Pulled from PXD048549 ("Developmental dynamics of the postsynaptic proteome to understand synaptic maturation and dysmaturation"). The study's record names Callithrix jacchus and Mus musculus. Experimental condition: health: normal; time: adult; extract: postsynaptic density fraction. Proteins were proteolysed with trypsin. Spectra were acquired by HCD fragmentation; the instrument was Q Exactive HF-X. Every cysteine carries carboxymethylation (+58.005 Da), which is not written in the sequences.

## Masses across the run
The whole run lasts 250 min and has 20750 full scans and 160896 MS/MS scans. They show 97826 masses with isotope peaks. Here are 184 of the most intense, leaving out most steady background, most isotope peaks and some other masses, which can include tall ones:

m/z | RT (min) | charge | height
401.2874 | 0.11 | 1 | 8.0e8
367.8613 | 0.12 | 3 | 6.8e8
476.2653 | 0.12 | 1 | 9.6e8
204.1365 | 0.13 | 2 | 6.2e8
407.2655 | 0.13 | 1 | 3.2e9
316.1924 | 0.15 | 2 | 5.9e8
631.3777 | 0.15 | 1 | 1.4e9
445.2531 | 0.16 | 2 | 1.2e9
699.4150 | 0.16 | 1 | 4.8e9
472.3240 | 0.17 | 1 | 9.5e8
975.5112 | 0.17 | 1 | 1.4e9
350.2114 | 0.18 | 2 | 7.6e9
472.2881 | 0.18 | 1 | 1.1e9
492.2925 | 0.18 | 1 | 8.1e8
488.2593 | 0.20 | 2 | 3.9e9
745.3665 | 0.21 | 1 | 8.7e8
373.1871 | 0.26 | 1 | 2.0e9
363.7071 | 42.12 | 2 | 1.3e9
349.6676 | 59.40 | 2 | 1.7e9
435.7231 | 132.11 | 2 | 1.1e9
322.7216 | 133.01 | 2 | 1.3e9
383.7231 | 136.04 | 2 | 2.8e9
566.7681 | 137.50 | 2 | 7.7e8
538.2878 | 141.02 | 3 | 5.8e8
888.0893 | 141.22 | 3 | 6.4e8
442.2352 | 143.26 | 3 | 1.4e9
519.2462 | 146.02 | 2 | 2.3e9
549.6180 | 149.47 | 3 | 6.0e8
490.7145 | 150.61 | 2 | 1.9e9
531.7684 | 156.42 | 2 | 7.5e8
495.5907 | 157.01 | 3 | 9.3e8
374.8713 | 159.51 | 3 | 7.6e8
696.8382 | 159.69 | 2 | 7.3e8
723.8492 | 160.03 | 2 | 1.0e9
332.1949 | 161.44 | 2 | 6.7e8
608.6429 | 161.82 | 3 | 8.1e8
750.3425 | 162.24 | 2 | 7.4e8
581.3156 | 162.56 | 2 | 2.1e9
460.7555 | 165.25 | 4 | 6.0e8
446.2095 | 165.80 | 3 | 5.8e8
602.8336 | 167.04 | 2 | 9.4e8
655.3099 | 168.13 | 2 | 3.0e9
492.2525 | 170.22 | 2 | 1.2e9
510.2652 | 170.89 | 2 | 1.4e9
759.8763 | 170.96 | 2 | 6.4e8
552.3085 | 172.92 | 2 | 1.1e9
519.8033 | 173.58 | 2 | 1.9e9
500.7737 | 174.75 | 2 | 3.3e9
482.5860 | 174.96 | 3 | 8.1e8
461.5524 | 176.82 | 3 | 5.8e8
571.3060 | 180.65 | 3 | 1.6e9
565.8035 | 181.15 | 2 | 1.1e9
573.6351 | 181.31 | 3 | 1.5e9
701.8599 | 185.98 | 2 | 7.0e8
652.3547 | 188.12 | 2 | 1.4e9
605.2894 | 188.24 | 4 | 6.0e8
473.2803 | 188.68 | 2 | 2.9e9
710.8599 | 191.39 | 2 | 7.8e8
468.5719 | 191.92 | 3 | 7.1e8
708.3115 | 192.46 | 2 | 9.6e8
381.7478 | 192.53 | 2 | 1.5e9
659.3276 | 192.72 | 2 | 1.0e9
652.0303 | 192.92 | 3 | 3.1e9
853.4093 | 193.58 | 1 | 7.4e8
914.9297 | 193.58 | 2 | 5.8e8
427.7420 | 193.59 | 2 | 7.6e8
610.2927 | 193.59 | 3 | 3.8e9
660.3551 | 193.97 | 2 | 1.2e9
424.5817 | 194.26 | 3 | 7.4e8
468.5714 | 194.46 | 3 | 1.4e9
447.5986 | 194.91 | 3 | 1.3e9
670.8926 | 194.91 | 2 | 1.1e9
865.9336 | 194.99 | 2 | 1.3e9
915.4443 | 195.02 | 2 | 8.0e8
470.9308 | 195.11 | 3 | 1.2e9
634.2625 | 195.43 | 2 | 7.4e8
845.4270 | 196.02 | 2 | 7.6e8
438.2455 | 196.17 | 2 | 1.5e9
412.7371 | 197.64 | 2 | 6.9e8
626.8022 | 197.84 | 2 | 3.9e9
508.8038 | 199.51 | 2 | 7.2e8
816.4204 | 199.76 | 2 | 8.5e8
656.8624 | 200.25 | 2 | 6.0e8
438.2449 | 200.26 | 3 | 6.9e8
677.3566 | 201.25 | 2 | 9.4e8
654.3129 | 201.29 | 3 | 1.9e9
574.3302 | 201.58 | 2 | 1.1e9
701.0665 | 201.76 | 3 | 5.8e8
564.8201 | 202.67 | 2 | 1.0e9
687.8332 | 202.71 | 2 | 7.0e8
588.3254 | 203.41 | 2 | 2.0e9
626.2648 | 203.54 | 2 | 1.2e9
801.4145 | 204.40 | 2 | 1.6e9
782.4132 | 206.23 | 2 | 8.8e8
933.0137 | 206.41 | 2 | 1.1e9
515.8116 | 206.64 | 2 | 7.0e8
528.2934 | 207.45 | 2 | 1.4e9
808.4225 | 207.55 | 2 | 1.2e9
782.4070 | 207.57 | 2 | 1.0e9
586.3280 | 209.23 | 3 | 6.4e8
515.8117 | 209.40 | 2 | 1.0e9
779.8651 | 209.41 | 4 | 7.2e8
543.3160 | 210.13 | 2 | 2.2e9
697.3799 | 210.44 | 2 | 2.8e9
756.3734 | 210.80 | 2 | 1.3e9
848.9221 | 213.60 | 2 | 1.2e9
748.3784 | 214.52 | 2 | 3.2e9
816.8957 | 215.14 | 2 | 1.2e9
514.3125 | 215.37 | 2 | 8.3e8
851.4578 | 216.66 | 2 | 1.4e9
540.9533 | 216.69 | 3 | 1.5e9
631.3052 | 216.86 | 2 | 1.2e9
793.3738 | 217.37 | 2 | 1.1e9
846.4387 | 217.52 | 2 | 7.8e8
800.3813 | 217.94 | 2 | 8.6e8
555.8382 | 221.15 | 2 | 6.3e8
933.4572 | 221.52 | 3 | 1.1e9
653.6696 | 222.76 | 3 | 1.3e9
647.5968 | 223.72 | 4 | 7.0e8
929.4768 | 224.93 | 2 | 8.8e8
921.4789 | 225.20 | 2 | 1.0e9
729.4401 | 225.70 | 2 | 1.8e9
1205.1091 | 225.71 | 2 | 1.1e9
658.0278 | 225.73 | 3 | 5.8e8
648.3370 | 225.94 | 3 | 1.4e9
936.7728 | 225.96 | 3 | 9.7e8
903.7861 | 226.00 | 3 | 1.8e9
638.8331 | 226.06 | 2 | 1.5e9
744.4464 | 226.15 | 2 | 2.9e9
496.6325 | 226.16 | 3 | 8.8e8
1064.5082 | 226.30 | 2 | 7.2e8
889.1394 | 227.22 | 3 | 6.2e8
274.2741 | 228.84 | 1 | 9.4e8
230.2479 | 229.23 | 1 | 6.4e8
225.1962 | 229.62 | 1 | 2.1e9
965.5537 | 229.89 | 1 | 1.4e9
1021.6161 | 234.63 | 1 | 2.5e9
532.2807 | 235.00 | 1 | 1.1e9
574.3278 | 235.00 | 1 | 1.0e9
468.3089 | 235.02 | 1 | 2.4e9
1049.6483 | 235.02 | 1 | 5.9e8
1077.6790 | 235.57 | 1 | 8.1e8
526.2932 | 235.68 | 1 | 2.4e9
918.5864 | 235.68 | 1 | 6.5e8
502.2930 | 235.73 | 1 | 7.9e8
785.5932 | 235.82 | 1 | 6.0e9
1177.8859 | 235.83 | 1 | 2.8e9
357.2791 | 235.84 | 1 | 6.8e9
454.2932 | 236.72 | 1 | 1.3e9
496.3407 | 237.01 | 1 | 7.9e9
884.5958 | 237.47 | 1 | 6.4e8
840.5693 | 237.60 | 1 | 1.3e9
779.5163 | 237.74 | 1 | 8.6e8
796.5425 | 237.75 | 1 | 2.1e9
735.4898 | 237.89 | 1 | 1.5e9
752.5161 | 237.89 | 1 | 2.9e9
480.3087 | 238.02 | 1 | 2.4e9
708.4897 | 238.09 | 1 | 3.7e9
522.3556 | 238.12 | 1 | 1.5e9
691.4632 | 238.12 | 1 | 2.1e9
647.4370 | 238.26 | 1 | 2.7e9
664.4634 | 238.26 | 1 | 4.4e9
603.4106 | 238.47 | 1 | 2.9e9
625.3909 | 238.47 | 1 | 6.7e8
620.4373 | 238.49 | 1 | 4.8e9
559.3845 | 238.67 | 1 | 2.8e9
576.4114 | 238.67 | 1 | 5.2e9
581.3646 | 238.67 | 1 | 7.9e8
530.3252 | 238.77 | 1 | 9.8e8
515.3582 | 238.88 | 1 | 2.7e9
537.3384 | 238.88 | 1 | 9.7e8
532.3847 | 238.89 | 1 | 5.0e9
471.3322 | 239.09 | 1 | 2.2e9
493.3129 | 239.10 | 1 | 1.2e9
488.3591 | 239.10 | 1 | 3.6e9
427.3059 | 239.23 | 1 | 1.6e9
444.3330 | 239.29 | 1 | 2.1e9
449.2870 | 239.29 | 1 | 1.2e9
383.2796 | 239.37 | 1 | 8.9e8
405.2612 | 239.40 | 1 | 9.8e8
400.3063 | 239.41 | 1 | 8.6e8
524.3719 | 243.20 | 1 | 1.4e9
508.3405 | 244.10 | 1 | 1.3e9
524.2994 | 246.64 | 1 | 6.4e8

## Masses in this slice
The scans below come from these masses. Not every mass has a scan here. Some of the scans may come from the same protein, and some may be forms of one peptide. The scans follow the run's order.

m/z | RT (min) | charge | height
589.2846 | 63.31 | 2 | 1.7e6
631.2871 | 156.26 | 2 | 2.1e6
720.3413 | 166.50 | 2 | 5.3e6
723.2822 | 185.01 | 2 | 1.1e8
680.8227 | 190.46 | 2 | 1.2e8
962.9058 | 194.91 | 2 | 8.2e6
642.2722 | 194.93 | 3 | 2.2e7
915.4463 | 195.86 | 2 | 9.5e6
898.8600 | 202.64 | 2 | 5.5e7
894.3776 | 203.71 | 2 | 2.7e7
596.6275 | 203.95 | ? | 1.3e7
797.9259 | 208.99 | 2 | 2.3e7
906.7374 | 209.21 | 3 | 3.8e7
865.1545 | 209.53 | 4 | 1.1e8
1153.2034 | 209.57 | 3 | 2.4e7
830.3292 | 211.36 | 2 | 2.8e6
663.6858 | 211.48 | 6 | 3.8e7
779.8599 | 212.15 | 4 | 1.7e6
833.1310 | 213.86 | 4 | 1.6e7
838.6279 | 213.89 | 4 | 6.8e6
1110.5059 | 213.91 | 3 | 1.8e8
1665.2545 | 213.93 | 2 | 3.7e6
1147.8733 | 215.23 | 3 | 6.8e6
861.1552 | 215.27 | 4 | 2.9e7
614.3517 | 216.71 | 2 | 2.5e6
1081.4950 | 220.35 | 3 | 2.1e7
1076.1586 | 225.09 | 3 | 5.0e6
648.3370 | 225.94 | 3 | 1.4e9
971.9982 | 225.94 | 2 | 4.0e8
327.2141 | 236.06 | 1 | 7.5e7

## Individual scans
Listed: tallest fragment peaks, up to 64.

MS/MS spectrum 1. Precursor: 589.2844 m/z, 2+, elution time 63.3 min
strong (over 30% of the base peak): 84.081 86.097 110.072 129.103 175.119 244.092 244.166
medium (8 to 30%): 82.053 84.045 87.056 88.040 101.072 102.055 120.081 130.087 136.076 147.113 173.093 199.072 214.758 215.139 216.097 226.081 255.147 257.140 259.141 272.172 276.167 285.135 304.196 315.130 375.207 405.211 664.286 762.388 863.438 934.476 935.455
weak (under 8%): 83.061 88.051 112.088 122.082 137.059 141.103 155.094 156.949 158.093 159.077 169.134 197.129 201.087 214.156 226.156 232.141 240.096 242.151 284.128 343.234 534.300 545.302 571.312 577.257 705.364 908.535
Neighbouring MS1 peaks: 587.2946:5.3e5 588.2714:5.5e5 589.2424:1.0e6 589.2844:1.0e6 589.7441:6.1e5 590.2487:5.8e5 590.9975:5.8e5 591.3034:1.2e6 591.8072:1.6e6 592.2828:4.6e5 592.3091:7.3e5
Interpreted peaks:
- y1, 175.119
- y2, 272.172
- y4, 534.300
- y6, 705.364
- y7, 762.388
- y8, 863.438
- y9, 934.476
- b2, 244.092
- b3, 315.130
- y1-NH3, 158.093
- y2-NH3, 255.147
- b2-H2O, 226.081
- a1, 87.056
- a2, 216.097
- immonium E-H2O, 84.045
- immonium E, 102.055
- immonium R-NH3, 112.088
- immonium Y, 136.076
Peptide call: NEATGGNYVPR - 0.99
Protein: Tubulin beta-4A chain (Tubb4a, Q9D6F9, Mus musculus)

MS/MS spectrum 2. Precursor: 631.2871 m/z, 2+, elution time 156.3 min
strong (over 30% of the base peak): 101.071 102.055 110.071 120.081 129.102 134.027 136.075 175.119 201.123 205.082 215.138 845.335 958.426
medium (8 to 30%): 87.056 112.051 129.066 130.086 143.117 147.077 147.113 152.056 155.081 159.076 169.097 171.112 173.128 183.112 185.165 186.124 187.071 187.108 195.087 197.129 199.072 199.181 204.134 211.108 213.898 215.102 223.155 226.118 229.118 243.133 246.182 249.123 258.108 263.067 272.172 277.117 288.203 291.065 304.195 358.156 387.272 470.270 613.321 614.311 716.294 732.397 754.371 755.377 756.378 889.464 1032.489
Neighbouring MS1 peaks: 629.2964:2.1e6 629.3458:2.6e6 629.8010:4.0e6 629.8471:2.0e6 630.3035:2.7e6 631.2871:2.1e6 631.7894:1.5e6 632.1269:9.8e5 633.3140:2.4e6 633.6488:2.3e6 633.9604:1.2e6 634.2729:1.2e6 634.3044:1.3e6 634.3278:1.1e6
Interpreted peaks:
- y2, 205.082
- b2, 195.087
- b3, 358.156
- b7, 716.294
- b8, 845.335
- b9, 958.426
- y2-H2O, 187.071
- int EGA, 258.108
- immonium E, 102.055
- immonium H, 110.071
- immonium Y, 136.075
Peptide call: GHYTEGAELVDA - 0.99
Protein: Tubulin beta-4A chain (Tubb4a, Q9D6F9, Mus musculus)

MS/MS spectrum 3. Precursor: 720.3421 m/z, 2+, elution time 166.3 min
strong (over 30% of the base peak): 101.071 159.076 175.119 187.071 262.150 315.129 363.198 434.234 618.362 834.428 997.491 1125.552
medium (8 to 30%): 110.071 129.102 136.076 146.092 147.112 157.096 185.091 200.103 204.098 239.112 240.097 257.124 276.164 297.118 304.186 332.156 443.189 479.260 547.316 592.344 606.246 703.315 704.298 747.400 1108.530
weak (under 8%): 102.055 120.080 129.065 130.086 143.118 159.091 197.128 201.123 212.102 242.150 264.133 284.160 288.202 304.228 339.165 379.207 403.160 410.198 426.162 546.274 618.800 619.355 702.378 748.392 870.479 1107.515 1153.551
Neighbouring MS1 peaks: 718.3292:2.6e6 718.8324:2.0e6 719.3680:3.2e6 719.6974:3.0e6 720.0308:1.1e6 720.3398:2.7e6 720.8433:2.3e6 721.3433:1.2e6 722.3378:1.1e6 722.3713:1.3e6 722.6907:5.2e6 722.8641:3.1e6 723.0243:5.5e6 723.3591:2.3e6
Interpreted peaks:
- y1, 175.119
- y2, 276.164
- y3, 363.198
- y4, 434.234
- y5, 547.316
- y7, 747.400
- y8, 834.428
- y9, 997.491
- y10, 1125.552
- b2, 187.071
- b3, 315.129
- b4, 443.189
- b5, 606.246
- y10-NH3, 1108.530
- y11-NH3++, 618.800
- b3-H2O, 297.118
- b4-NH3, 426.162
- a2, 159.076
- int AQ, 200.103
- int QQ, 257.124
- immonium Q, 101.071
- immonium E, 102.055
- immonium Y, 136.076
Peptide call: DAQQYSEALASTR - 0.99
Protein: Golgi-associated plant pathogenesis-related protein 1 (GLIPR2, U3B846)

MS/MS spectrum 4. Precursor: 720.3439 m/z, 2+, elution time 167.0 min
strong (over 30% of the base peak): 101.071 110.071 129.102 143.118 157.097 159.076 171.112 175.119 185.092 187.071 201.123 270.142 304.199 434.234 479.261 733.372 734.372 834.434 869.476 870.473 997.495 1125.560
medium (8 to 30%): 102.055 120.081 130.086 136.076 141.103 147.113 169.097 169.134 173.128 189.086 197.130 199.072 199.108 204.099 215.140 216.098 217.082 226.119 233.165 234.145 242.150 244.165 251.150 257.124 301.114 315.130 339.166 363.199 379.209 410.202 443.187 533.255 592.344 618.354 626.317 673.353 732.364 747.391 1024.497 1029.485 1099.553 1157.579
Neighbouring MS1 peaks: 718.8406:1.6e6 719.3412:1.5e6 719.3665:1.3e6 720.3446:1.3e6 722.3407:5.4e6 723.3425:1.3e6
Same precursor as scan 3. Shared peaks include scan 3's b4, y1, y3, y4, y7, y8, y9 and y10.
Interpreted peaks:
- y1, 175.119
- y3, 363.199
- y4, 434.234
- y6, 618.354
- y7, 747.391
- y8, 834.434
- y9, 997.495
- y10, 1125.560
- b2, 187.071
- b3, 315.130
- b4, 443.187
- a2, 159.076
- immonium Q, 101.071
- immonium E, 102.055
- immonium Y, 136.076
Peptide call: DAQQYSEALASTR - 0.99
Protein: Golgi-associated plant pathogenesis-related protein 1 (GLIPR2, U3B846)

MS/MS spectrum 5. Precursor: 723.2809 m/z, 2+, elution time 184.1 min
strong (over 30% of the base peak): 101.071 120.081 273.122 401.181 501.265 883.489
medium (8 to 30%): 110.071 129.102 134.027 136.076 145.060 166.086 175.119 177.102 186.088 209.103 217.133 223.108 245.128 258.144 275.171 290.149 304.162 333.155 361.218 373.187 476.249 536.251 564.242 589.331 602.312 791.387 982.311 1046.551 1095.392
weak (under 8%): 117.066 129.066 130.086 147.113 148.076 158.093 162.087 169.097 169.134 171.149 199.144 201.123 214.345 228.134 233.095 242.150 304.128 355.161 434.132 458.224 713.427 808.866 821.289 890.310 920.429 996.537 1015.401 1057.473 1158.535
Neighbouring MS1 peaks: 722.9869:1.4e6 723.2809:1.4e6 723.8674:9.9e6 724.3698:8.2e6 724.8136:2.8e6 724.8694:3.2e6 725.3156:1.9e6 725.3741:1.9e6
Interpreted peaks:
- y1, 166.086
- y2, 223.108
- b2, 258.144
- b4, 458.224
- b8, 982.311
- b9, 1095.392
- y1-H2O, 148.076
- y3-H2O, 333.155
- immonium Q, 101.071
- immonium F, 120.081
Peptide call: KEAESCDCLQGF - 0.90
Protein: Tubulin beta-4A chain (Tubb4a, Q9D6F9, Mus musculus) (or a close relative)

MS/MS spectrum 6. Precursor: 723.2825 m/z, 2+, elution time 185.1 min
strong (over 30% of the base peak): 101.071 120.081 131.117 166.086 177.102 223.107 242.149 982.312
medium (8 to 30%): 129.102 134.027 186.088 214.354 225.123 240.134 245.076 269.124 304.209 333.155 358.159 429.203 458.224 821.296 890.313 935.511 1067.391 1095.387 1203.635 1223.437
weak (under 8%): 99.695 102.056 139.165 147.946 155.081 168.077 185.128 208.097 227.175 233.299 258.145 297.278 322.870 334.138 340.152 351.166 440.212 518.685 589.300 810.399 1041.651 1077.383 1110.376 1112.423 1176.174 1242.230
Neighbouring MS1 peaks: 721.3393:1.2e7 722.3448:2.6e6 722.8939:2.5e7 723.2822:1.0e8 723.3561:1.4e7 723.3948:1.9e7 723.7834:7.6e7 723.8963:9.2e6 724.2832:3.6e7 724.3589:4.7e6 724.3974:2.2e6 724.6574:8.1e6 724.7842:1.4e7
The same precursor as scan 5. Recurring here: that scan's b2, b4, b8, b9, y1 and y2.
Interpreted peaks:
- y1, 166.086
- y2, 223.107
- y3, 351.166
- b2, 258.145
- b4, 458.224
- b7, 821.296
- b8, 982.312
- b9, 1095.387
- y3-H2O, 333.155
- y3-NH3, 334.138
- b2-H2O, 240.134
- b4-H2O, 440.212
- b9-H2O, 1077.383
- int QG, 186.088
- int LQ, 242.149
- immonium Q, 101.071
- immonium E, 102.056
- immonium F, 120.081
Peptide call: KEAESCDCLQGF - 0.99
Protein: Tubulin beta-4A chain (Tubb4a, Q9D6F9, Mus musculus) (or a close relative)

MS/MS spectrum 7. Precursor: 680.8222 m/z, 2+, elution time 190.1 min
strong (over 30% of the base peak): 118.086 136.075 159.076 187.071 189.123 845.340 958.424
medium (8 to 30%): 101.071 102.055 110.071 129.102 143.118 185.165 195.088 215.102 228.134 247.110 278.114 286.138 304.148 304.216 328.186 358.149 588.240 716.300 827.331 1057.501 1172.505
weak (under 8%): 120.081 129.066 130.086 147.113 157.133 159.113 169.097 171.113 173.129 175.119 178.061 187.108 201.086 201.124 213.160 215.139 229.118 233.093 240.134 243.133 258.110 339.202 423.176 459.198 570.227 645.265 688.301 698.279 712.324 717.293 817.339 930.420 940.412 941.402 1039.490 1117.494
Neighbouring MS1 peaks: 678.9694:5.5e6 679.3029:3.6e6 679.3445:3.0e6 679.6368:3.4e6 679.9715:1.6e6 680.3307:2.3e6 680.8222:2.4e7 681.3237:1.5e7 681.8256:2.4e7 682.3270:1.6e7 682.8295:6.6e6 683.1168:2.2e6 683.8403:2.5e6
Relative to scan 2, this peptide measures about 99.07 Da heavier. Shared peaks include scan 2's b2, b3, b7, b8 and b9. Moved by the same mass: that scan's y2 to 304.148 (y3 here).
Interpreted peaks:
- y1, 118.086
- y2, 189.123
- y3, 304.148
- b2, 195.088
- b3, 358.149
- b4, 459.198
- b5, 588.240
- b6, 645.265
- b7, 716.300
- b8, 845.340
- b8++, 423.176
- b9, 958.424
- b10, 1057.501
- b11, 1172.505
- y2-H2O, 171.113
- y3-H2O, 286.138
- b5-H2O, 570.227
- b7-H2O, 698.279
- b8-H2O, 827.331
- b9-H2O, 940.412
- b10-H2O, 1039.490
- a7, 688.301
- int GA-CO, 101.071
- int GA, 129.066
- int EG-CO, 159.076
- int LV-CO, 185.165
- int EG, 187.071
- int VD-CO, 187.108
- int AE, 201.086
- int LV, 213.160
- int VD, 215.102
- int EL-CO, 215.139
- int EL, 243.133
- int EGA, 258.110
- int LVD, 328.186
- immonium E, 102.055
- immonium H, 110.071
- immonium Y, 136.075
Peptide call: GHYTEGAELVDAV - 0.99
Protein: Tubulin beta-4A chain (Tubb4a, Q9D6F9, Mus musculus)

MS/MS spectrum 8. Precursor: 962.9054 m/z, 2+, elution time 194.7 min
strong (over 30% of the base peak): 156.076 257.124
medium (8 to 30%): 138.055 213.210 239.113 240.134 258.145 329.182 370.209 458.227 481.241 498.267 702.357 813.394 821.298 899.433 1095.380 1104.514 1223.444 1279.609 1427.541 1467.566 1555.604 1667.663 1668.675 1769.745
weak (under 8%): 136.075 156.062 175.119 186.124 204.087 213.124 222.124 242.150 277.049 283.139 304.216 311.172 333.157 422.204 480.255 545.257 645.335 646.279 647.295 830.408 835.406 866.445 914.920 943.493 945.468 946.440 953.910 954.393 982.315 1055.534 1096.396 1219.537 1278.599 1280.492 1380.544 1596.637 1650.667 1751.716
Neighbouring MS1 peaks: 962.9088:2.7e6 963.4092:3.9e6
Compared with scan 6, the neutral mass is about 479.25 Da heavier. The peaks in common include that scan's b2, b4, b7, b8 and b9. Shifted by that mass: that scan's y1 to 645.335 (y5 here), y2 to 702.357 (y6 here), y3 to 830.408 (y7 here).
Interpreted peaks:
- y1, 156.076
- y2, 257.124
- y3, 370.209
- y4, 498.267
- y5, 645.335
- y6, 702.357
- y7, 830.408
- y8, 943.493
- y9, 1104.514
- y10, 1219.537
- y11, 1380.544
- y12, 1467.566
- y13, 1596.637
- y14, 1667.663
- b2, 258.145
- b3, 329.182
- b4, 458.227
- b5, 545.257
- b7, 821.298
- b8, 982.315
- b9, 1095.380
- b10, 1223.444
- b11, 1280.492
- b12, 1427.541
- b13, 1555.604
- b14, 1668.675
- b15, 1769.745
- y2-H2O, 239.113
- y4-H2O, 480.255
- y4-NH3, 481.241
- y7-NH3, 813.394
- b2-H2O, 240.134
- b3-H2O, 311.172
- b14-H2O, 1650.667
- b15-H2O, 1751.716
- precursor-H2O++, 953.910
- precursor-NH3++, 954.393
- int LQ, 242.150
- int CD, 277.049
- int QGF, 333.157
Peptide call: KEAESCDCLQGFQLTH - 0.99
Protein: Tubulin beta-4A chain (Tubb4a, Q9D6F9, Mus musculus) (or a close relative)

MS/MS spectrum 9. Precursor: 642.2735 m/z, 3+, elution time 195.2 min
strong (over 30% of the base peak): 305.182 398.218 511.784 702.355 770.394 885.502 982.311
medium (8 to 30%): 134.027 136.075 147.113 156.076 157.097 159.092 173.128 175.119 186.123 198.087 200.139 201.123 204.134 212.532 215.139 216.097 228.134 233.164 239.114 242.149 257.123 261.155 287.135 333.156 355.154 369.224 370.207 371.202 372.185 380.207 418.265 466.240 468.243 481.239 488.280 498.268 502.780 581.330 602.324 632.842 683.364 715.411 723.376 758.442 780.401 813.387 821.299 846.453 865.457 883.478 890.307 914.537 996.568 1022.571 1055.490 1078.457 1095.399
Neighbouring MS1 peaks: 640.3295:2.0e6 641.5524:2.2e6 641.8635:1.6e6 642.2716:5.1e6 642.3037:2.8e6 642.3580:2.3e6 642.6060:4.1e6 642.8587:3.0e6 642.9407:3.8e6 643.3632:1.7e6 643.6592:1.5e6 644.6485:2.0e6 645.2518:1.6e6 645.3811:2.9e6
The same neutral mass as scan 8, at another charge and at about the same time. Shared peaks include scan 8's b7, b8, b9, y1, y2, y3, y4 and y6.
Interpreted peaks:
- y1, 156.076
- y2, 257.123
- y3, 370.207
- y4, 498.268
- y6, 702.355
- b7, 821.299
- b8, 982.311
- b9, 1095.399
- y2-H2O, 239.114
- y4-NH3, 481.239
- y7-NH3, 813.387
Peptide call: KEAESCDCLQGFQLTH - 0.99
Protein: Tubulin beta-4A chain (Tubb4a, Q9D6F9, Mus musculus) (or a close relative)

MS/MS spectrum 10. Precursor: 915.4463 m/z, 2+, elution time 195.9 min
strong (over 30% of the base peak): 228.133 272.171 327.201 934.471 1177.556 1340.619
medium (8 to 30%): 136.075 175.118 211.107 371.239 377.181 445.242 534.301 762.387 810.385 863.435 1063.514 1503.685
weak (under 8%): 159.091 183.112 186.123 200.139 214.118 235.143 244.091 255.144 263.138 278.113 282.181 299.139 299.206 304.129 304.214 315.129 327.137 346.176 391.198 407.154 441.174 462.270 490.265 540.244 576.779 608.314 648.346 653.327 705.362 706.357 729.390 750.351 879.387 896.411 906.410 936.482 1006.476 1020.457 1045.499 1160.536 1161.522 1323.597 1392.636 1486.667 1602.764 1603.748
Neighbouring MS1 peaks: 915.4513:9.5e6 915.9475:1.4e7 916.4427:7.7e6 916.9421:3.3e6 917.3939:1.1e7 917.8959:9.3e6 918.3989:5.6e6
Against scan 1, the neutral mass is about 652.32 Da heavier. Shared peaks include that scan's y1, y2, y4, y6, y7, y8 and y9. Shifted by that mass: that scan's b2 to 896.411 (b7 here).
Interpreted peaks:
- y1, 175.118
- y2, 272.171
- y3, 371.239
- y4, 534.301
- y5, 648.346
- y6, 705.362
- y7, 762.387
- y8, 863.435
- y9, 934.471
- y10, 1063.514
- y11, 1177.556
- y12, 1340.619
- y13, 1503.685
- b2, 228.133
- b3, 327.201
- b4, 490.265
- b5, 653.327
- b7, 896.411
- y2-NH3, 255.144
- y10-H2O, 1045.499
- y11-NH3, 1160.536
- y12-NH3, 1323.597
- y13-NH3, 1486.667
- b2-NH3, 211.107
- b7-NH3, 879.387
- a2, 200.139
- a3, 299.206
- a4, 462.270
- int NV-CO, 186.123
- int NV, 214.118
- int VY-CO, 235.143
- int NE, 244.091
- int VY, 263.138
- int YN, 278.113
- int NEA, 315.129
- int NVY, 377.181
- int YNE, 407.154
- int YYN, 441.174
- int NVYY, 540.244
- immonium Y, 136.075
Peptide call: INVYYNEATGGNYVPR - 0.99
Protein: Tubulin beta-4A chain (Tubb4a, Q9D6F9, Mus musculus)

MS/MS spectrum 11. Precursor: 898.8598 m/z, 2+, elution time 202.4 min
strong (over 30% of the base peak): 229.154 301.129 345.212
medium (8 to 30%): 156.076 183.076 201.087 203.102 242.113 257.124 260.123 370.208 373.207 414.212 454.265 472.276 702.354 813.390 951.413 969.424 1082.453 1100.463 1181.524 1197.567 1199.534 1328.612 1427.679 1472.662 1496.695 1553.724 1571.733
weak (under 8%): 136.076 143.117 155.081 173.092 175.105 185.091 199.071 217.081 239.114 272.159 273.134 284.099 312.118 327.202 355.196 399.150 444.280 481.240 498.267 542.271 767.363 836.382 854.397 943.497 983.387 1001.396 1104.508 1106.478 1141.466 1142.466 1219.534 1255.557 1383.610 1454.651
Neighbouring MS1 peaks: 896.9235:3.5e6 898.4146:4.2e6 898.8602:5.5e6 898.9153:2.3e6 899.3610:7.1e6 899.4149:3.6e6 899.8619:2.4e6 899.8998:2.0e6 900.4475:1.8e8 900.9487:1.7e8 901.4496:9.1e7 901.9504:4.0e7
Against scan 8, this peptide measures about 128.09 Da lighter. Recurring here: that scan's y1, y2, y3, y4, y6, y8, y9 and y10. Moved by the same mass: that scan's b3 to 201.087 (b2 here).
Interpreted peaks:
- y1, 156.076
- y2, 257.124
- y3, 370.208
- y4, 498.267
- y6, 702.354
- y8, 943.497
- y9, 1104.508
- y10, 1219.534
- b2, 201.087
- y2-H2O, 239.114
- y4-NH3, 481.240
- y7-NH3, 813.390
- b2-H2O, 183.076
- b3-H2O, 312.118
- b4-H2O, 399.150
- a2, 173.092
Peptide call: EAESCDCLQGFQLTH - 0.99
Protein: Tubulin beta-4A chain (Tubb4a, Q9D6F9, Mus musculus) (or a close relative)

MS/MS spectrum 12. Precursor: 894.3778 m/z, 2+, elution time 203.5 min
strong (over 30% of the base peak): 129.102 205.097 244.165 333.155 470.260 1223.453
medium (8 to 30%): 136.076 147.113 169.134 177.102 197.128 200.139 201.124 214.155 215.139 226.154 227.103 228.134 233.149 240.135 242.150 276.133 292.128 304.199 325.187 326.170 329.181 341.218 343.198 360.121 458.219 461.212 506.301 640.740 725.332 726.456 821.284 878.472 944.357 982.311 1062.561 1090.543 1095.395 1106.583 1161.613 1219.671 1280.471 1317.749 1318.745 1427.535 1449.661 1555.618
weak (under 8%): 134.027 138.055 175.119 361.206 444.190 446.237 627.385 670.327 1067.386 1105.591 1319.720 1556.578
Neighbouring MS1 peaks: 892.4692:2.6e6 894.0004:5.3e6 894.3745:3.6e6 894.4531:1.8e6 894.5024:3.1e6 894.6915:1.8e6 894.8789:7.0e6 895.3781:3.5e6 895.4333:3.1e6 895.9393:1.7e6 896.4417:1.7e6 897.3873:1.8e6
Compared with scan 8, the neutral mass is about 137.06 Da lighter. The peaks in common include that scan's b3, b4, b8, b9, b10, b11 and b12. Shifted by that mass: scan 8's y3 to 233.149 (y2 here), y4 to 361.206 (y3 here).
Interpreted peaks:
- y2, 233.149
- y3, 361.206
- b3, 329.181
- b4, 458.219
- b8, 982.311
- b9, 1095.395
- b10, 1223.453
- b11, 1280.471
- b11++, 640.740
- b12, 1427.535
- y2-H2O, 215.139
- y3-H2O, 343.198
- b2-H2O, 240.135
- int QGF, 333.155
- int LQGF, 446.237
- int QGFQ, 461.212
Peptide call: KEAESCDCLQGFQLT - 0.99
Protein: Tubulin beta-4A chain (Tubb4a, Q9D6F9, Mus musculus) (or a close relative)

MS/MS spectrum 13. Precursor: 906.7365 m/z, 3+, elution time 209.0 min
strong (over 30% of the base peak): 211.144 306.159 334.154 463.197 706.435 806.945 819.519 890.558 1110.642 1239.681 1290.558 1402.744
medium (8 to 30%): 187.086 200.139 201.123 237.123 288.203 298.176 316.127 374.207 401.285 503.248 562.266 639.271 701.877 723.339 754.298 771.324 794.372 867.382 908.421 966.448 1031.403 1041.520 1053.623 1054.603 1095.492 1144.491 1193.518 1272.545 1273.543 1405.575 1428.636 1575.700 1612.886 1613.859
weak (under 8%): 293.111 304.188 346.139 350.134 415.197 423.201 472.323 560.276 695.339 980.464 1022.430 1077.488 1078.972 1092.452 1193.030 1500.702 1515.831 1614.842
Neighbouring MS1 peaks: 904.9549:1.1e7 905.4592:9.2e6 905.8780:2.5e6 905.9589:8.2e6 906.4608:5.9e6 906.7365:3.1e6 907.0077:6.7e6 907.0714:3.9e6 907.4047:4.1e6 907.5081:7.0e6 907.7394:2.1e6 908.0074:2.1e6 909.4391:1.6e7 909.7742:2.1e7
Interpreted peaks:
- y7, 771.324
- y10, 1092.452
- y11, 1193.518
- y12, 1290.558
- y13, 1405.575
- y15, 1575.700
- y19++, 1022.430
- y20++, 1078.972
- y22++, 1193.030
- b2, 334.154
- b3, 463.197
- b4, 562.266
- b12, 1428.636
- y7-NH3, 754.298
- y12-H2O, 1272.545
- y12-NH3, 1273.543
- a2, 306.159
- int WEV, 415.197
- int HGID, 423.201
Peptide call: FWEVISDEHGIDPTGTYHGDSDLQ - 0.90
Protein: Tubulin beta-4A chain (Tubb4a, Q9D6F9, Mus musculus) (or a close relative)

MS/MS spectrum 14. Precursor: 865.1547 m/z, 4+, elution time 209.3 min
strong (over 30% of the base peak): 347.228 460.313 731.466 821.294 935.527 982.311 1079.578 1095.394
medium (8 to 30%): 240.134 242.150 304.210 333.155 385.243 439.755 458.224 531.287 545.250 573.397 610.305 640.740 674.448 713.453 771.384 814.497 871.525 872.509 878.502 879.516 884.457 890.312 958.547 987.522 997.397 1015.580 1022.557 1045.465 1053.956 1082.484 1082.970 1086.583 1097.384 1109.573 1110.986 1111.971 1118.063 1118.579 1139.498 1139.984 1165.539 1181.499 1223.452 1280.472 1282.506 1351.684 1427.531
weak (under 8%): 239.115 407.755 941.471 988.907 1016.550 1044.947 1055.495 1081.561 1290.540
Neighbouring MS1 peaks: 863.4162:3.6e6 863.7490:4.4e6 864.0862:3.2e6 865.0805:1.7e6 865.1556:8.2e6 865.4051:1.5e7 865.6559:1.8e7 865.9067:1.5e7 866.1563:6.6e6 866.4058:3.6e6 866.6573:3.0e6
Compared with scan 9, this peptide measures about 1532.79 Da heavier. Recurring here: that scan's b7, b8 and b9.
Interpreted peaks:
- y3, 347.228
- y4, 460.313
- y5, 573.397
- y6, 674.448
- y7, 731.466
- y8, 878.502
- y8++, 439.755
- y9, 935.527
- y10, 1022.557
- y11, 1079.578
- y15, 1351.684
- y23++, 1118.063
- b4, 458.224
- b5, 545.250
- b7, 821.294
- b8, 982.311
- b9, 1095.394
- b10, 1223.452
- b11, 1280.472
- b11++, 640.740
- b12, 1427.531
- b18++, 1053.956
- b19++, 1082.484
- b20++, 1110.986
- b21++, 1139.498
- b25++, 1290.540
- y7-H2O, 713.453
- y8-CH4SO, 814.497
- y8-CH4SO++, 407.755
- y9-CH4SO, 871.525
- y11-CH4SO, 1015.580
- y11-H2O++, 531.287
- y23-NH3++, 1109.573
- b2-H2O, 240.134
- b17-NH3++, 988.907
- b18-H2O++, 1044.947
- b22-NH3++, 1181.499
- int TH, 239.115
- int LQ, 242.150
- int QGF, 333.155
- int GTLL, 385.243
Peptide call: KEAESCDCLQGFQLTHSLGGGTGSGM[Oxidation]GTLLISK - 0.99
Protein: Tubulin beta-4A chain (Tubb4a, Q9D6F9, Mus musculus) (or a close relative)

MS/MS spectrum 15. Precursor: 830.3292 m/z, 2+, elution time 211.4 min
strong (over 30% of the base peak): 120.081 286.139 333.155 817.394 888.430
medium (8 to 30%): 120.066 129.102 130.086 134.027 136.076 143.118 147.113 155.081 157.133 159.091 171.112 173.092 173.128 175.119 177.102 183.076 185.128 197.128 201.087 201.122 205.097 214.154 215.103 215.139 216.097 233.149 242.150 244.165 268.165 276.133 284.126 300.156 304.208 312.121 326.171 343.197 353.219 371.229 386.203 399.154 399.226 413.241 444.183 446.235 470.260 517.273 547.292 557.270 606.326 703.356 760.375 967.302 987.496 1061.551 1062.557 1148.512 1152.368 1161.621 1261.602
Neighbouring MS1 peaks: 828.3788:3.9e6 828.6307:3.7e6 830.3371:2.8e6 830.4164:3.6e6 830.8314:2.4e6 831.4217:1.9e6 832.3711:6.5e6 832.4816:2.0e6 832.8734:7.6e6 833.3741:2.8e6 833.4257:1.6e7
Compared with scan 12, the neutral mass is about 128.10 Da lighter. Shared peaks include that scan's y2. Moved by the same mass: scan 12's b3 to 201.087 (b2 here), b9 to 967.302 (b8 here), b11 to 1152.368 (b10 here).
Interpreted peaks:
- y1, 120.066
- y2, 233.149
- b2, 201.087
- b8, 967.302
- b10, 1152.368
- y2-H2O, 215.139
- y3-H2O, 343.197
- y5-H2O, 547.292
- b2-H2O, 183.076
- b3-H2O, 312.121
- b4-H2O, 399.154
- a2, 173.092
- int QGF, 333.155
- immonium F, 120.081
Peptide call: EAESCDCLQGFQLT - 0.90
Protein: Tubulin beta-4A chain (Tubb4a, Q9D6F9, Mus musculus) (or a close relative)

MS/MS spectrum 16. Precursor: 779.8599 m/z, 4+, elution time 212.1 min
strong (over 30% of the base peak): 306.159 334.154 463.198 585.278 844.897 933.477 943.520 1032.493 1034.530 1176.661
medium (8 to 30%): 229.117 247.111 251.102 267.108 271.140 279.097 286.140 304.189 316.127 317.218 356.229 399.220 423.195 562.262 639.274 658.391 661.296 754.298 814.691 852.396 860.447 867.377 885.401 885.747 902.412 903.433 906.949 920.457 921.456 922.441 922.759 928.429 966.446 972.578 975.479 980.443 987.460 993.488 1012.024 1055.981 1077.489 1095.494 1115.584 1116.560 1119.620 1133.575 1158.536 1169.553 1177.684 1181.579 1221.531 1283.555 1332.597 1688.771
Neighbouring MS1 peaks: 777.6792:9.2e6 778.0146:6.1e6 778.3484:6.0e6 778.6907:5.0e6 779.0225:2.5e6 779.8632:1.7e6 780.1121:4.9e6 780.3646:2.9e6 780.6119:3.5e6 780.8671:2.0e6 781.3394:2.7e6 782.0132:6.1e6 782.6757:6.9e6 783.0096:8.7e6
Compared with scan 13, the neutral mass is about 398.22 Da heavier. The peaks in common include scan 13's b2, b3 and b4. Moved by the same mass, divided by the ion's charge: that scan's y7 to 1169.553 (y10 here), y12 to 1688.771 (y15 here), y19++ to 1221.531 (y22++ here).
Interpreted peaks:
- y5, 658.391
- y7, 860.447
- y8, 975.479
- y9, 1032.493
- y10, 1169.553
- y10++, 585.278
- y11, 1332.597
- y15, 1688.771
- y15++, 844.897
- y16++, 902.412
- y18++, 987.460
- y19++, 1055.981
- y22++, 1221.531
- y22+++, 814.691
- y23+++, 852.396
- y24+++, 885.401
- y25+++, 928.429
- b2, 334.154
- b3, 463.198
- b4, 562.262
- a2, 306.159
- int EV, 229.117
- int EH, 267.108
- int GID, 286.140
- int WE, 316.127
- int HGID, 423.195
Peptide call: FWEVISDEHGIDPTGTYHGDSDLQLER - 0.99
Protein: Tubulin beta-4A chain (Tubb4a, Q9D6F9, Mus musculus) (or a close relative)

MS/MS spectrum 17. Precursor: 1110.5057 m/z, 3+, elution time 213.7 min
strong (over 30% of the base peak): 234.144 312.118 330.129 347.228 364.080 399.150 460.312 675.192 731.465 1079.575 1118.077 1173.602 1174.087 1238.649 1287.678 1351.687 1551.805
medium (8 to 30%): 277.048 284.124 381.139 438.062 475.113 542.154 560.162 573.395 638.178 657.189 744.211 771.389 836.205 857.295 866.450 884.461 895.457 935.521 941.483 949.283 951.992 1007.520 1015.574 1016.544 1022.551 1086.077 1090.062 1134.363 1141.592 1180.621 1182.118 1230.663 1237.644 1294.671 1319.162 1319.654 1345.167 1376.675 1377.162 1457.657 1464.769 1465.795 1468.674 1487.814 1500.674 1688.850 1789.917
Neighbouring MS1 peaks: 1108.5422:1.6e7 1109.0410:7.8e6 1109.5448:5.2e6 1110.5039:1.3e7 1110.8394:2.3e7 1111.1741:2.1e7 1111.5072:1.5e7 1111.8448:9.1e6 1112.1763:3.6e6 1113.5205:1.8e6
Compared with scan 14, this peptide measures about 128.09 Da lighter. The peaks in common include scan 14's y4, y5, y7, y9, y10, y11, y15 and y23++. Moved by the same mass: scan 14's b4 to 330.129 (b3 here).
Interpreted peaks:
- y2, 234.144
- y3, 347.228
- y4, 460.312
- y5, 573.395
- y7, 731.465
- y9, 935.521
- y10, 1022.551
- y11, 1079.575
- y12, 1180.621
- y13, 1237.644
- y14, 1294.671
- y15, 1351.687
- y16, 1464.769
- y17, 1551.805
- y18, 1688.850
- y19, 1789.917
- y19++, 895.457
- y20++, 951.992
- y23++, 1118.077
- y24++, 1182.118
- y25++, 1238.649
- y26++, 1319.162
- y27++, 1376.675
- y29++, 1500.674
- b3, 330.129
- y11-CH4SO, 1015.574
- y14-CH4SO, 1230.663
- y21-NH3++, 1007.520
- y23-CH4SO++, 1086.077
- y24-NH3++, 1173.602
- b3-H2O, 312.118
- b4-H2O, 399.150
- b5-H2O, 560.162
- b6-H2O, 675.192
- b7-H2O, 836.205
- b8-H2O, 949.283
- b10-H2O, 1134.363
- int CD, 277.048
- int SCD, 364.080
- int CDC, 438.062
- y26++ M+1, 1319.654
Peptide call: EAESCDCLQGFQLTHSLGGGTGSGM[Oxidation]GTLLISK - 0.99
Protein: Tubulin beta-4A chain (Tubb4a, Q9D6F9, Mus musculus) (or a close relative)

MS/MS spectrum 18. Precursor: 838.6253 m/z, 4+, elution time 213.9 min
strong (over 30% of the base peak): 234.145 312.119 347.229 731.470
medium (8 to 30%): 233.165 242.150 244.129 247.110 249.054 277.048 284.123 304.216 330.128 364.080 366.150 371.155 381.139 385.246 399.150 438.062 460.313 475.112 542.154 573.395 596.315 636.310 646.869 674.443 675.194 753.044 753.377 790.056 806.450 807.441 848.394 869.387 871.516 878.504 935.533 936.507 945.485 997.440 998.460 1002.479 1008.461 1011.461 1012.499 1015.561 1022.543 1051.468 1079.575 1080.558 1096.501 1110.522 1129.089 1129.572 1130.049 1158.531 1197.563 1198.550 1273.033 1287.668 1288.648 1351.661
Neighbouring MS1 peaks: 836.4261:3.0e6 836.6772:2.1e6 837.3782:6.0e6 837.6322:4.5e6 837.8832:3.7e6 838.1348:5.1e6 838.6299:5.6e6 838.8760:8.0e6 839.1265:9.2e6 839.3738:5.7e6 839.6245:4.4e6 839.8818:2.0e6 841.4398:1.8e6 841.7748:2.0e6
Interpreted peaks: no ion series assigned
Peptide call: no confident match

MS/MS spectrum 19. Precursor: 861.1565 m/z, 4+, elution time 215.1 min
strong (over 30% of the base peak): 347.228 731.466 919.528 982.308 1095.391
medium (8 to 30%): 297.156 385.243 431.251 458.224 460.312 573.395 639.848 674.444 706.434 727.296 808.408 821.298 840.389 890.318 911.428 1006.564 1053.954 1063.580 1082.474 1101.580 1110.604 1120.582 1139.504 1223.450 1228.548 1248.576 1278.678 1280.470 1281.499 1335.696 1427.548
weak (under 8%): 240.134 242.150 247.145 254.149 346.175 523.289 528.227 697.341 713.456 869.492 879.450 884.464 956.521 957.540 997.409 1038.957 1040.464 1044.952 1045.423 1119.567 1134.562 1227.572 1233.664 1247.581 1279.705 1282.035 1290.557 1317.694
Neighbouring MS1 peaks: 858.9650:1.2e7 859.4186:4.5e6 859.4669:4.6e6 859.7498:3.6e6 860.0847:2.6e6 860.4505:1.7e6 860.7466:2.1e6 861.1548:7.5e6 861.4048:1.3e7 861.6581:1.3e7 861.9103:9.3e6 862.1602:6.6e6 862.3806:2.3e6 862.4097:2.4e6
Compared with scan 14, this peptide measures about 15.99 Da lighter. Recurring here: scan 14's b19++, b21++, b25++, y3, y4, y5, y6 and y7. Moved by the same mass: that scan's y9 to 919.528, y10 to 1006.564, y11 to 1063.580, y15 to 1335.696.
Interpreted peaks:
- y3, 347.228
- y4, 460.312
- y5, 573.395
- y6, 674.444
- y7, 731.466
- y9, 919.528
- y10, 1006.564
- y11, 1063.580
- y14, 1278.678
- y14++, 639.848
- y15, 1335.696
- b4, 458.224
- b7, 821.298
- b8, 982.308
- b9, 1095.391
- b10, 1223.450
- b11, 1280.470
- b12, 1427.548
- b17++, 997.409
- b18++, 1053.954
- b19++, 1082.474
- b21++, 1139.504
- b25++, 1290.557
- y7-H2O, 713.456
- y11-H2O++, 523.289
- y15-H2O, 1317.694
- y23-NH3++, 1101.580
- b2-H2O, 240.134
- b5-NH3, 528.227
- b18-H2O++, 1044.952
- b25-NH3++, 1282.035
- int LQ, 242.150
- int GTLL, 385.243
Peptide call: KEAESCDCLQGFQLTHSLGGGTGSGMGTLLISK - 0.99
Protein: Tubulin beta-4A chain (Tubb4a, Q9D6F9, Mus musculus) (or a close relative)

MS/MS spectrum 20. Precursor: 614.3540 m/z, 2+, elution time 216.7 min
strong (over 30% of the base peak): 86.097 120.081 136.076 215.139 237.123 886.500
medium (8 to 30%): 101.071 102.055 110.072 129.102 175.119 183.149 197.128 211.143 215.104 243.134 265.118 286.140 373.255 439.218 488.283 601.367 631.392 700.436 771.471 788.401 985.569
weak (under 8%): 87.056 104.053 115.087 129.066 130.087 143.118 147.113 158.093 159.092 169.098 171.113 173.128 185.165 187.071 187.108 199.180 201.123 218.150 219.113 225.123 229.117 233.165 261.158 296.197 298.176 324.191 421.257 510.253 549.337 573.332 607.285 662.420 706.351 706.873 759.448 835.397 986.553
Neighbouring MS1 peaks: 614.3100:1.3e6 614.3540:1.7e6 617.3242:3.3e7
Interpreted peaks:
- y1, 175.119
- y3, 373.255
- y4, 488.283
- y5, 601.367
- y6, 700.436
- y7, 771.471
- y8, 886.500
- y9, 985.569
- b2, 243.134
- y1-NH3, 158.093
- b2-H2O, 225.123
- b3-H2O, 324.191
- b4-H2O, 439.218
- b5-H2O, 510.253
- a1, 102.055
- a2, 215.139
- int AV-CO, 143.118
- int AV, 171.113
- int DA, 187.071
- int VD-CO, 187.108
- int LD-CO, 201.123
- int VD, 215.104
- int LD, 229.117
- int VDA, 286.140
- immonium L/I, 86.097
Peptide call: ELVDAVLDVVR - 0.99
Protein: Tubulin beta-4A chain (Tubb4a, Q9D6F9, Mus musculus)

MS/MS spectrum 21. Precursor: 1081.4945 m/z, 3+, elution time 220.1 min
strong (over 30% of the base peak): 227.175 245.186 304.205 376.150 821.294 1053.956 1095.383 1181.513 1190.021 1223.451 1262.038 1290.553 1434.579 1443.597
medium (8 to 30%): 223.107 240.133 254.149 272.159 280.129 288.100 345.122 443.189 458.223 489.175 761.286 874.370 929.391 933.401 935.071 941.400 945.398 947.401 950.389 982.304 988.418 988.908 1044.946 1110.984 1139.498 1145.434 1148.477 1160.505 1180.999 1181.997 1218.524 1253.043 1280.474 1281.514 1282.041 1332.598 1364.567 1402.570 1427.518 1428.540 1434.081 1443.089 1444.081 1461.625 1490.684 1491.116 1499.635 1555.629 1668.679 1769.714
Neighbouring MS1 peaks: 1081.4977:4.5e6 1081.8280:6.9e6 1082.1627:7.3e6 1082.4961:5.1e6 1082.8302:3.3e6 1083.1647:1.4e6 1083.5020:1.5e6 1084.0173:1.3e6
Against scan 14, this peptide measures about 215.13 Da lighter. Shared peaks include that scan's b9, b10, b11, b12, b18++, b20++, b21++ and b25++. Moved by the same mass: scan 14's y4 to 245.186 (y2 here).
Interpreted peaks:
- y2, 245.186
- b4, 458.223
- b7, 821.294
- b8, 982.304
- b9, 1095.383
- b10, 1223.451
- b11, 1280.474
- b12, 1427.518
- b13, 1555.629
- b14, 1668.679
- b15, 1769.714
- b18++, 1053.956
- b20++, 1110.984
- b21++, 1139.498
- b22++, 1190.021
- b23++, 1218.524
- b24++, 1262.038
- b25++, 1290.553
- b28++, 1443.089
- b29++, 1499.635
- y2-H2O, 227.175
- b2-H2O, 240.133
- b6-NH3++, 345.122
- b16-NH3++, 945.398
- b17-H2O++, 988.418
- b17-NH3++, 988.908
- b18-H2O++, 1044.946
- b22-H2O++, 1180.999
- b22-NH3++, 1181.513
- b24-H2O++, 1253.043
- b25-NH3++, 1282.041
- b28-H2O++, 1434.081
- b28-NH3++, 1434.579
- b29-NH3++, 1491.116
- int GTL-H2O, 254.149
- int GTL, 272.159
- b28++ M+1, 1443.597
Peptide call: KEAESCDCLQGFQLTHSLGGGTGSGM[Oxidation]GTLLI - 0.99
Protein: Tubulin beta-4A chain (Tubb4a, Q9D6F9, Mus musculus) (or a close relative)

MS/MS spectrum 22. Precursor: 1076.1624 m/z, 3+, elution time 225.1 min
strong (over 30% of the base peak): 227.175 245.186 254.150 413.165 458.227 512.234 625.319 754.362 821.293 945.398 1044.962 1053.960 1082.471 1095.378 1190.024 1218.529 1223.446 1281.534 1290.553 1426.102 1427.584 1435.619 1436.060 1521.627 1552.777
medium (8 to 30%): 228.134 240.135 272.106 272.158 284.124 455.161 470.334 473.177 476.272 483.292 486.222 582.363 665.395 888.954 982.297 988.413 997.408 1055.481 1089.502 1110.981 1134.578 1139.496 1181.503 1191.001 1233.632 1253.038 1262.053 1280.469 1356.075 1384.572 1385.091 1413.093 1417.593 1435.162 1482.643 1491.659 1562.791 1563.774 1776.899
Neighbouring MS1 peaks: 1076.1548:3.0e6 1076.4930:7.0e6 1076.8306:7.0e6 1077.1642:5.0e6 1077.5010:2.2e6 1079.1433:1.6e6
Against scan 21, this peptide measures about 16.00 Da lighter. Recurring here: scan 21's b18++, b20++, b21++, b22++, b23++, b24++, b25++ and y2. Shifted by that mass, divided by the ion's charge: scan 21's b29++ to 1491.659.
Interpreted peaks:
- y2, 245.186
- y14, 1233.632
- b4, 458.227
- b7, 821.293
- b8, 982.297
- b9, 1095.378
- b10, 1223.446
- b11, 1280.469
- b17++, 997.408
- b18++, 1053.960
- b19++, 1082.471
- b20++, 1110.981
- b21++, 1139.496
- b22++, 1190.024
- b23++, 1218.529
- b24++, 1262.053
- b25++, 1290.553
- b26++, 1356.075
- b27++, 1384.572
- b29++, 1491.659
- y2-H2O, 227.175
- b2-H2O, 240.135
- b16-NH3++, 945.398
- b17-H2O++, 988.413
- b18-H2O++, 1044.962
- b22-NH3++, 1181.503
- b24-H2O++, 1253.038
- b25-H2O++, 1281.534
- b28-H2O++, 1426.102
- b29-H2O++, 1482.643
- int LGG, 228.134
- int GTL-H2O, 254.150
- int GTL, 272.158
Peptide call: KEAESCDCLQGFQLTHSLGGGTGSGMGTLLI - 0.99
Protein: Tubulin beta-4A chain (Tubb4a, Q9D6F9, Mus musculus) (or a close relative)

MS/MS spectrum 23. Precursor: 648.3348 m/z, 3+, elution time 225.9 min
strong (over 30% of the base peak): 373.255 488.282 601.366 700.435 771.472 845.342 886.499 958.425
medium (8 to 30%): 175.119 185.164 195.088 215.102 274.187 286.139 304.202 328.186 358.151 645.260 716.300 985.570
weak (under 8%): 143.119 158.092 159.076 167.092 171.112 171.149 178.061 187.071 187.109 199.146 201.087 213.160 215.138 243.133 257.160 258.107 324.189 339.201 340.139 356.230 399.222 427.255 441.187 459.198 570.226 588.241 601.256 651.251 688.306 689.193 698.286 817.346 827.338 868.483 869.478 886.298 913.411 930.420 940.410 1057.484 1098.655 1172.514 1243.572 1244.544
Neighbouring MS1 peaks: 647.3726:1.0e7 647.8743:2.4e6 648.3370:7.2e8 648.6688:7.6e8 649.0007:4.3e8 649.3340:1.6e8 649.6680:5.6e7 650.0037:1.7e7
Relative to scan 7, the neutral mass is about 582.35 Da heavier. The peaks in common include scan 7's b3, b4, b5, b6, b7, b8, b9 and b11. Shifted by that mass: that scan's y1 to 700.435 (y6 here), y2 to 771.472 (y7 here), y3 to 886.499 (y8 here).
Interpreted peaks:
- y1, 175.119
- y2, 274.187
- y3, 373.255
- y4, 488.282
- y5, 601.366
- y6, 700.435
- y7, 771.472
- y8, 886.499
- y9, 985.570
- y10, 1098.655
- b2, 195.088
- b3, 358.151
- b4, 459.198
- b5, 588.241
- b6, 645.260
- b7, 716.300
- b8, 845.342
- b9, 958.425
- b11, 1172.514
- y1-NH3, 158.092
- y2-NH3, 257.160
- y3-NH3, 356.230
- y8-H2O, 868.483
- y8-NH3, 869.478
- b3-H2O, 340.139
- b4-H2O, 441.187
- b5-H2O, 570.226
- b7-H2O, 698.286
- b8-H2O, 827.338
- b9-H2O, 940.410
- a2, 167.092
- a7, 688.306
- a8, 817.346
- int AV-CO, 143.119
- int EG-CO, 159.076
- int AV, 171.112
- int VV-CO, 171.149
- int LV-CO, 185.164
- int EG, 187.071
- int VD-CO, 187.109
- int VV, 199.146
- int AE, 201.087
- int LV, 213.160
- int VD, 215.102
- int EL-CO, 215.138
- int EL, 243.133
- int EGA, 258.107
- int VDA, 286.139
- int LVD, 328.186
- int LVDA, 399.222
- int VLDV, 427.255
Peptide call: GHYTEGAELVDAVLDVVR - 0.99
Protein: Tubulin beta-4A chain (Tubb4a, Q9D6F9, Mus musculus)

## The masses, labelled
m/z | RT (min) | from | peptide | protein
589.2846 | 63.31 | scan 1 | NEATGGNYVPR | Tubb4a
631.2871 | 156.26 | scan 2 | GHYTEGAELVDA | Tubb4a
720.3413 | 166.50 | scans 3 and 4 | DAQQYSEALASTR | GLIPR2
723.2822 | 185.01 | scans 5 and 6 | KEAESCDCLQGF | Tubb4a (or a close relative)
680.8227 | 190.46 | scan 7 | GHYTEGAELVDAV | Tubb4a
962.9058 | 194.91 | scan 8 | KEAESCDCLQGFQLTH | Tubb4a (or a close relative)
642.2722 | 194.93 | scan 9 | KEAESCDCLQGFQLTH | Tubb4a (or a close relative)
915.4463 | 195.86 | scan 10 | INVYYNEATGGNYVPR | Tubb4a
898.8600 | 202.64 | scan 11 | EAESCDCLQGFQLTH | Tubb4a (or a close relative)
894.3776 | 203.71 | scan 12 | KEAESCDCLQGFQLT | Tubb4a (or a close relative)
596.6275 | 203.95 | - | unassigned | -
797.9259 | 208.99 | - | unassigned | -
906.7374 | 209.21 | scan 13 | FWEVISDEHGIDPTGTYHGDSDLQ | Tubb4a (or a close relative)
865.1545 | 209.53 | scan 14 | KEAESCDCLQGFQLTHSLGGGTGSGM[Oxidation]GTLLISK | Tubb4a (or a close relative)
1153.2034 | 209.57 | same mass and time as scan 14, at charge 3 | KEAESCDCLQGFQLTHSLGGGTGSGM[Oxidation]GTLLISK | Tubb4a (or a close relative)
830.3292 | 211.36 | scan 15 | EAESCDCLQGFQLT | Tubb4a (or a close relative)
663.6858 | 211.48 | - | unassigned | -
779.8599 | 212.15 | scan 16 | FWEVISDEHGIDPTGTYHGDSDLQLER | Tubb4a (or a close relative)
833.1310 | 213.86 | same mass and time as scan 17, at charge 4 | EAESCDCLQGFQLTHSLGGGTGSGM[Oxidation]GTLLISK | Tubb4a (or a close relative)
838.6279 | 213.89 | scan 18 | unassigned | -
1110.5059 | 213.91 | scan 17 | EAESCDCLQGFQLTHSLGGGTGSGM[Oxidation]GTLLISK | Tubb4a (or a close relative)
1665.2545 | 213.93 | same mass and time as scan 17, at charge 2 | EAESCDCLQGFQLTHSLGGGTGSGM[Oxidation]GTLLISK | Tubb4a (or a close relative)
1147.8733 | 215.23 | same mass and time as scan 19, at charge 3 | KEAESCDCLQGFQLTHSLGGGTGSGMGTLLISK | Tubb4a (or a close relative)
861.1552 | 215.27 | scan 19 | KEAESCDCLQGFQLTHSLGGGTGSGMGTLLISK | Tubb4a (or a close relative)
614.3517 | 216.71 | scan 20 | ELVDAVLDVVR | Tubb4a
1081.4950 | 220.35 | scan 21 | KEAESCDCLQGFQLTHSLGGGTGSGM[Oxidation]GTLLI | Tubb4a (or a close relative)
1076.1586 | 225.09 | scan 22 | KEAESCDCLQGFQLTHSLGGGTGSGMGTLLI | Tubb4a (or a close relative)
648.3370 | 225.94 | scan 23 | GHYTEGAELVDAVLDVVR | Tubb4a
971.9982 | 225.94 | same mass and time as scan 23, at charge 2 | GHYTEGAELVDAVLDVVR | Tubb4a
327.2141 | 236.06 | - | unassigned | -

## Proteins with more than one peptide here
- Scans 1, 2, 5, 6, 7, 8, 9, 10, 11, 12, 13, 14, 15, 16, 17, 19, 20, 21, 22 and 23: 16 peptides of Tubulin beta-4A chain (Tubb4a, Q9D6F9, Mus musculus). These scans cover residues 20-62 and 104-154 of its 444 residues. 10 of the peptides could also come from a close relative.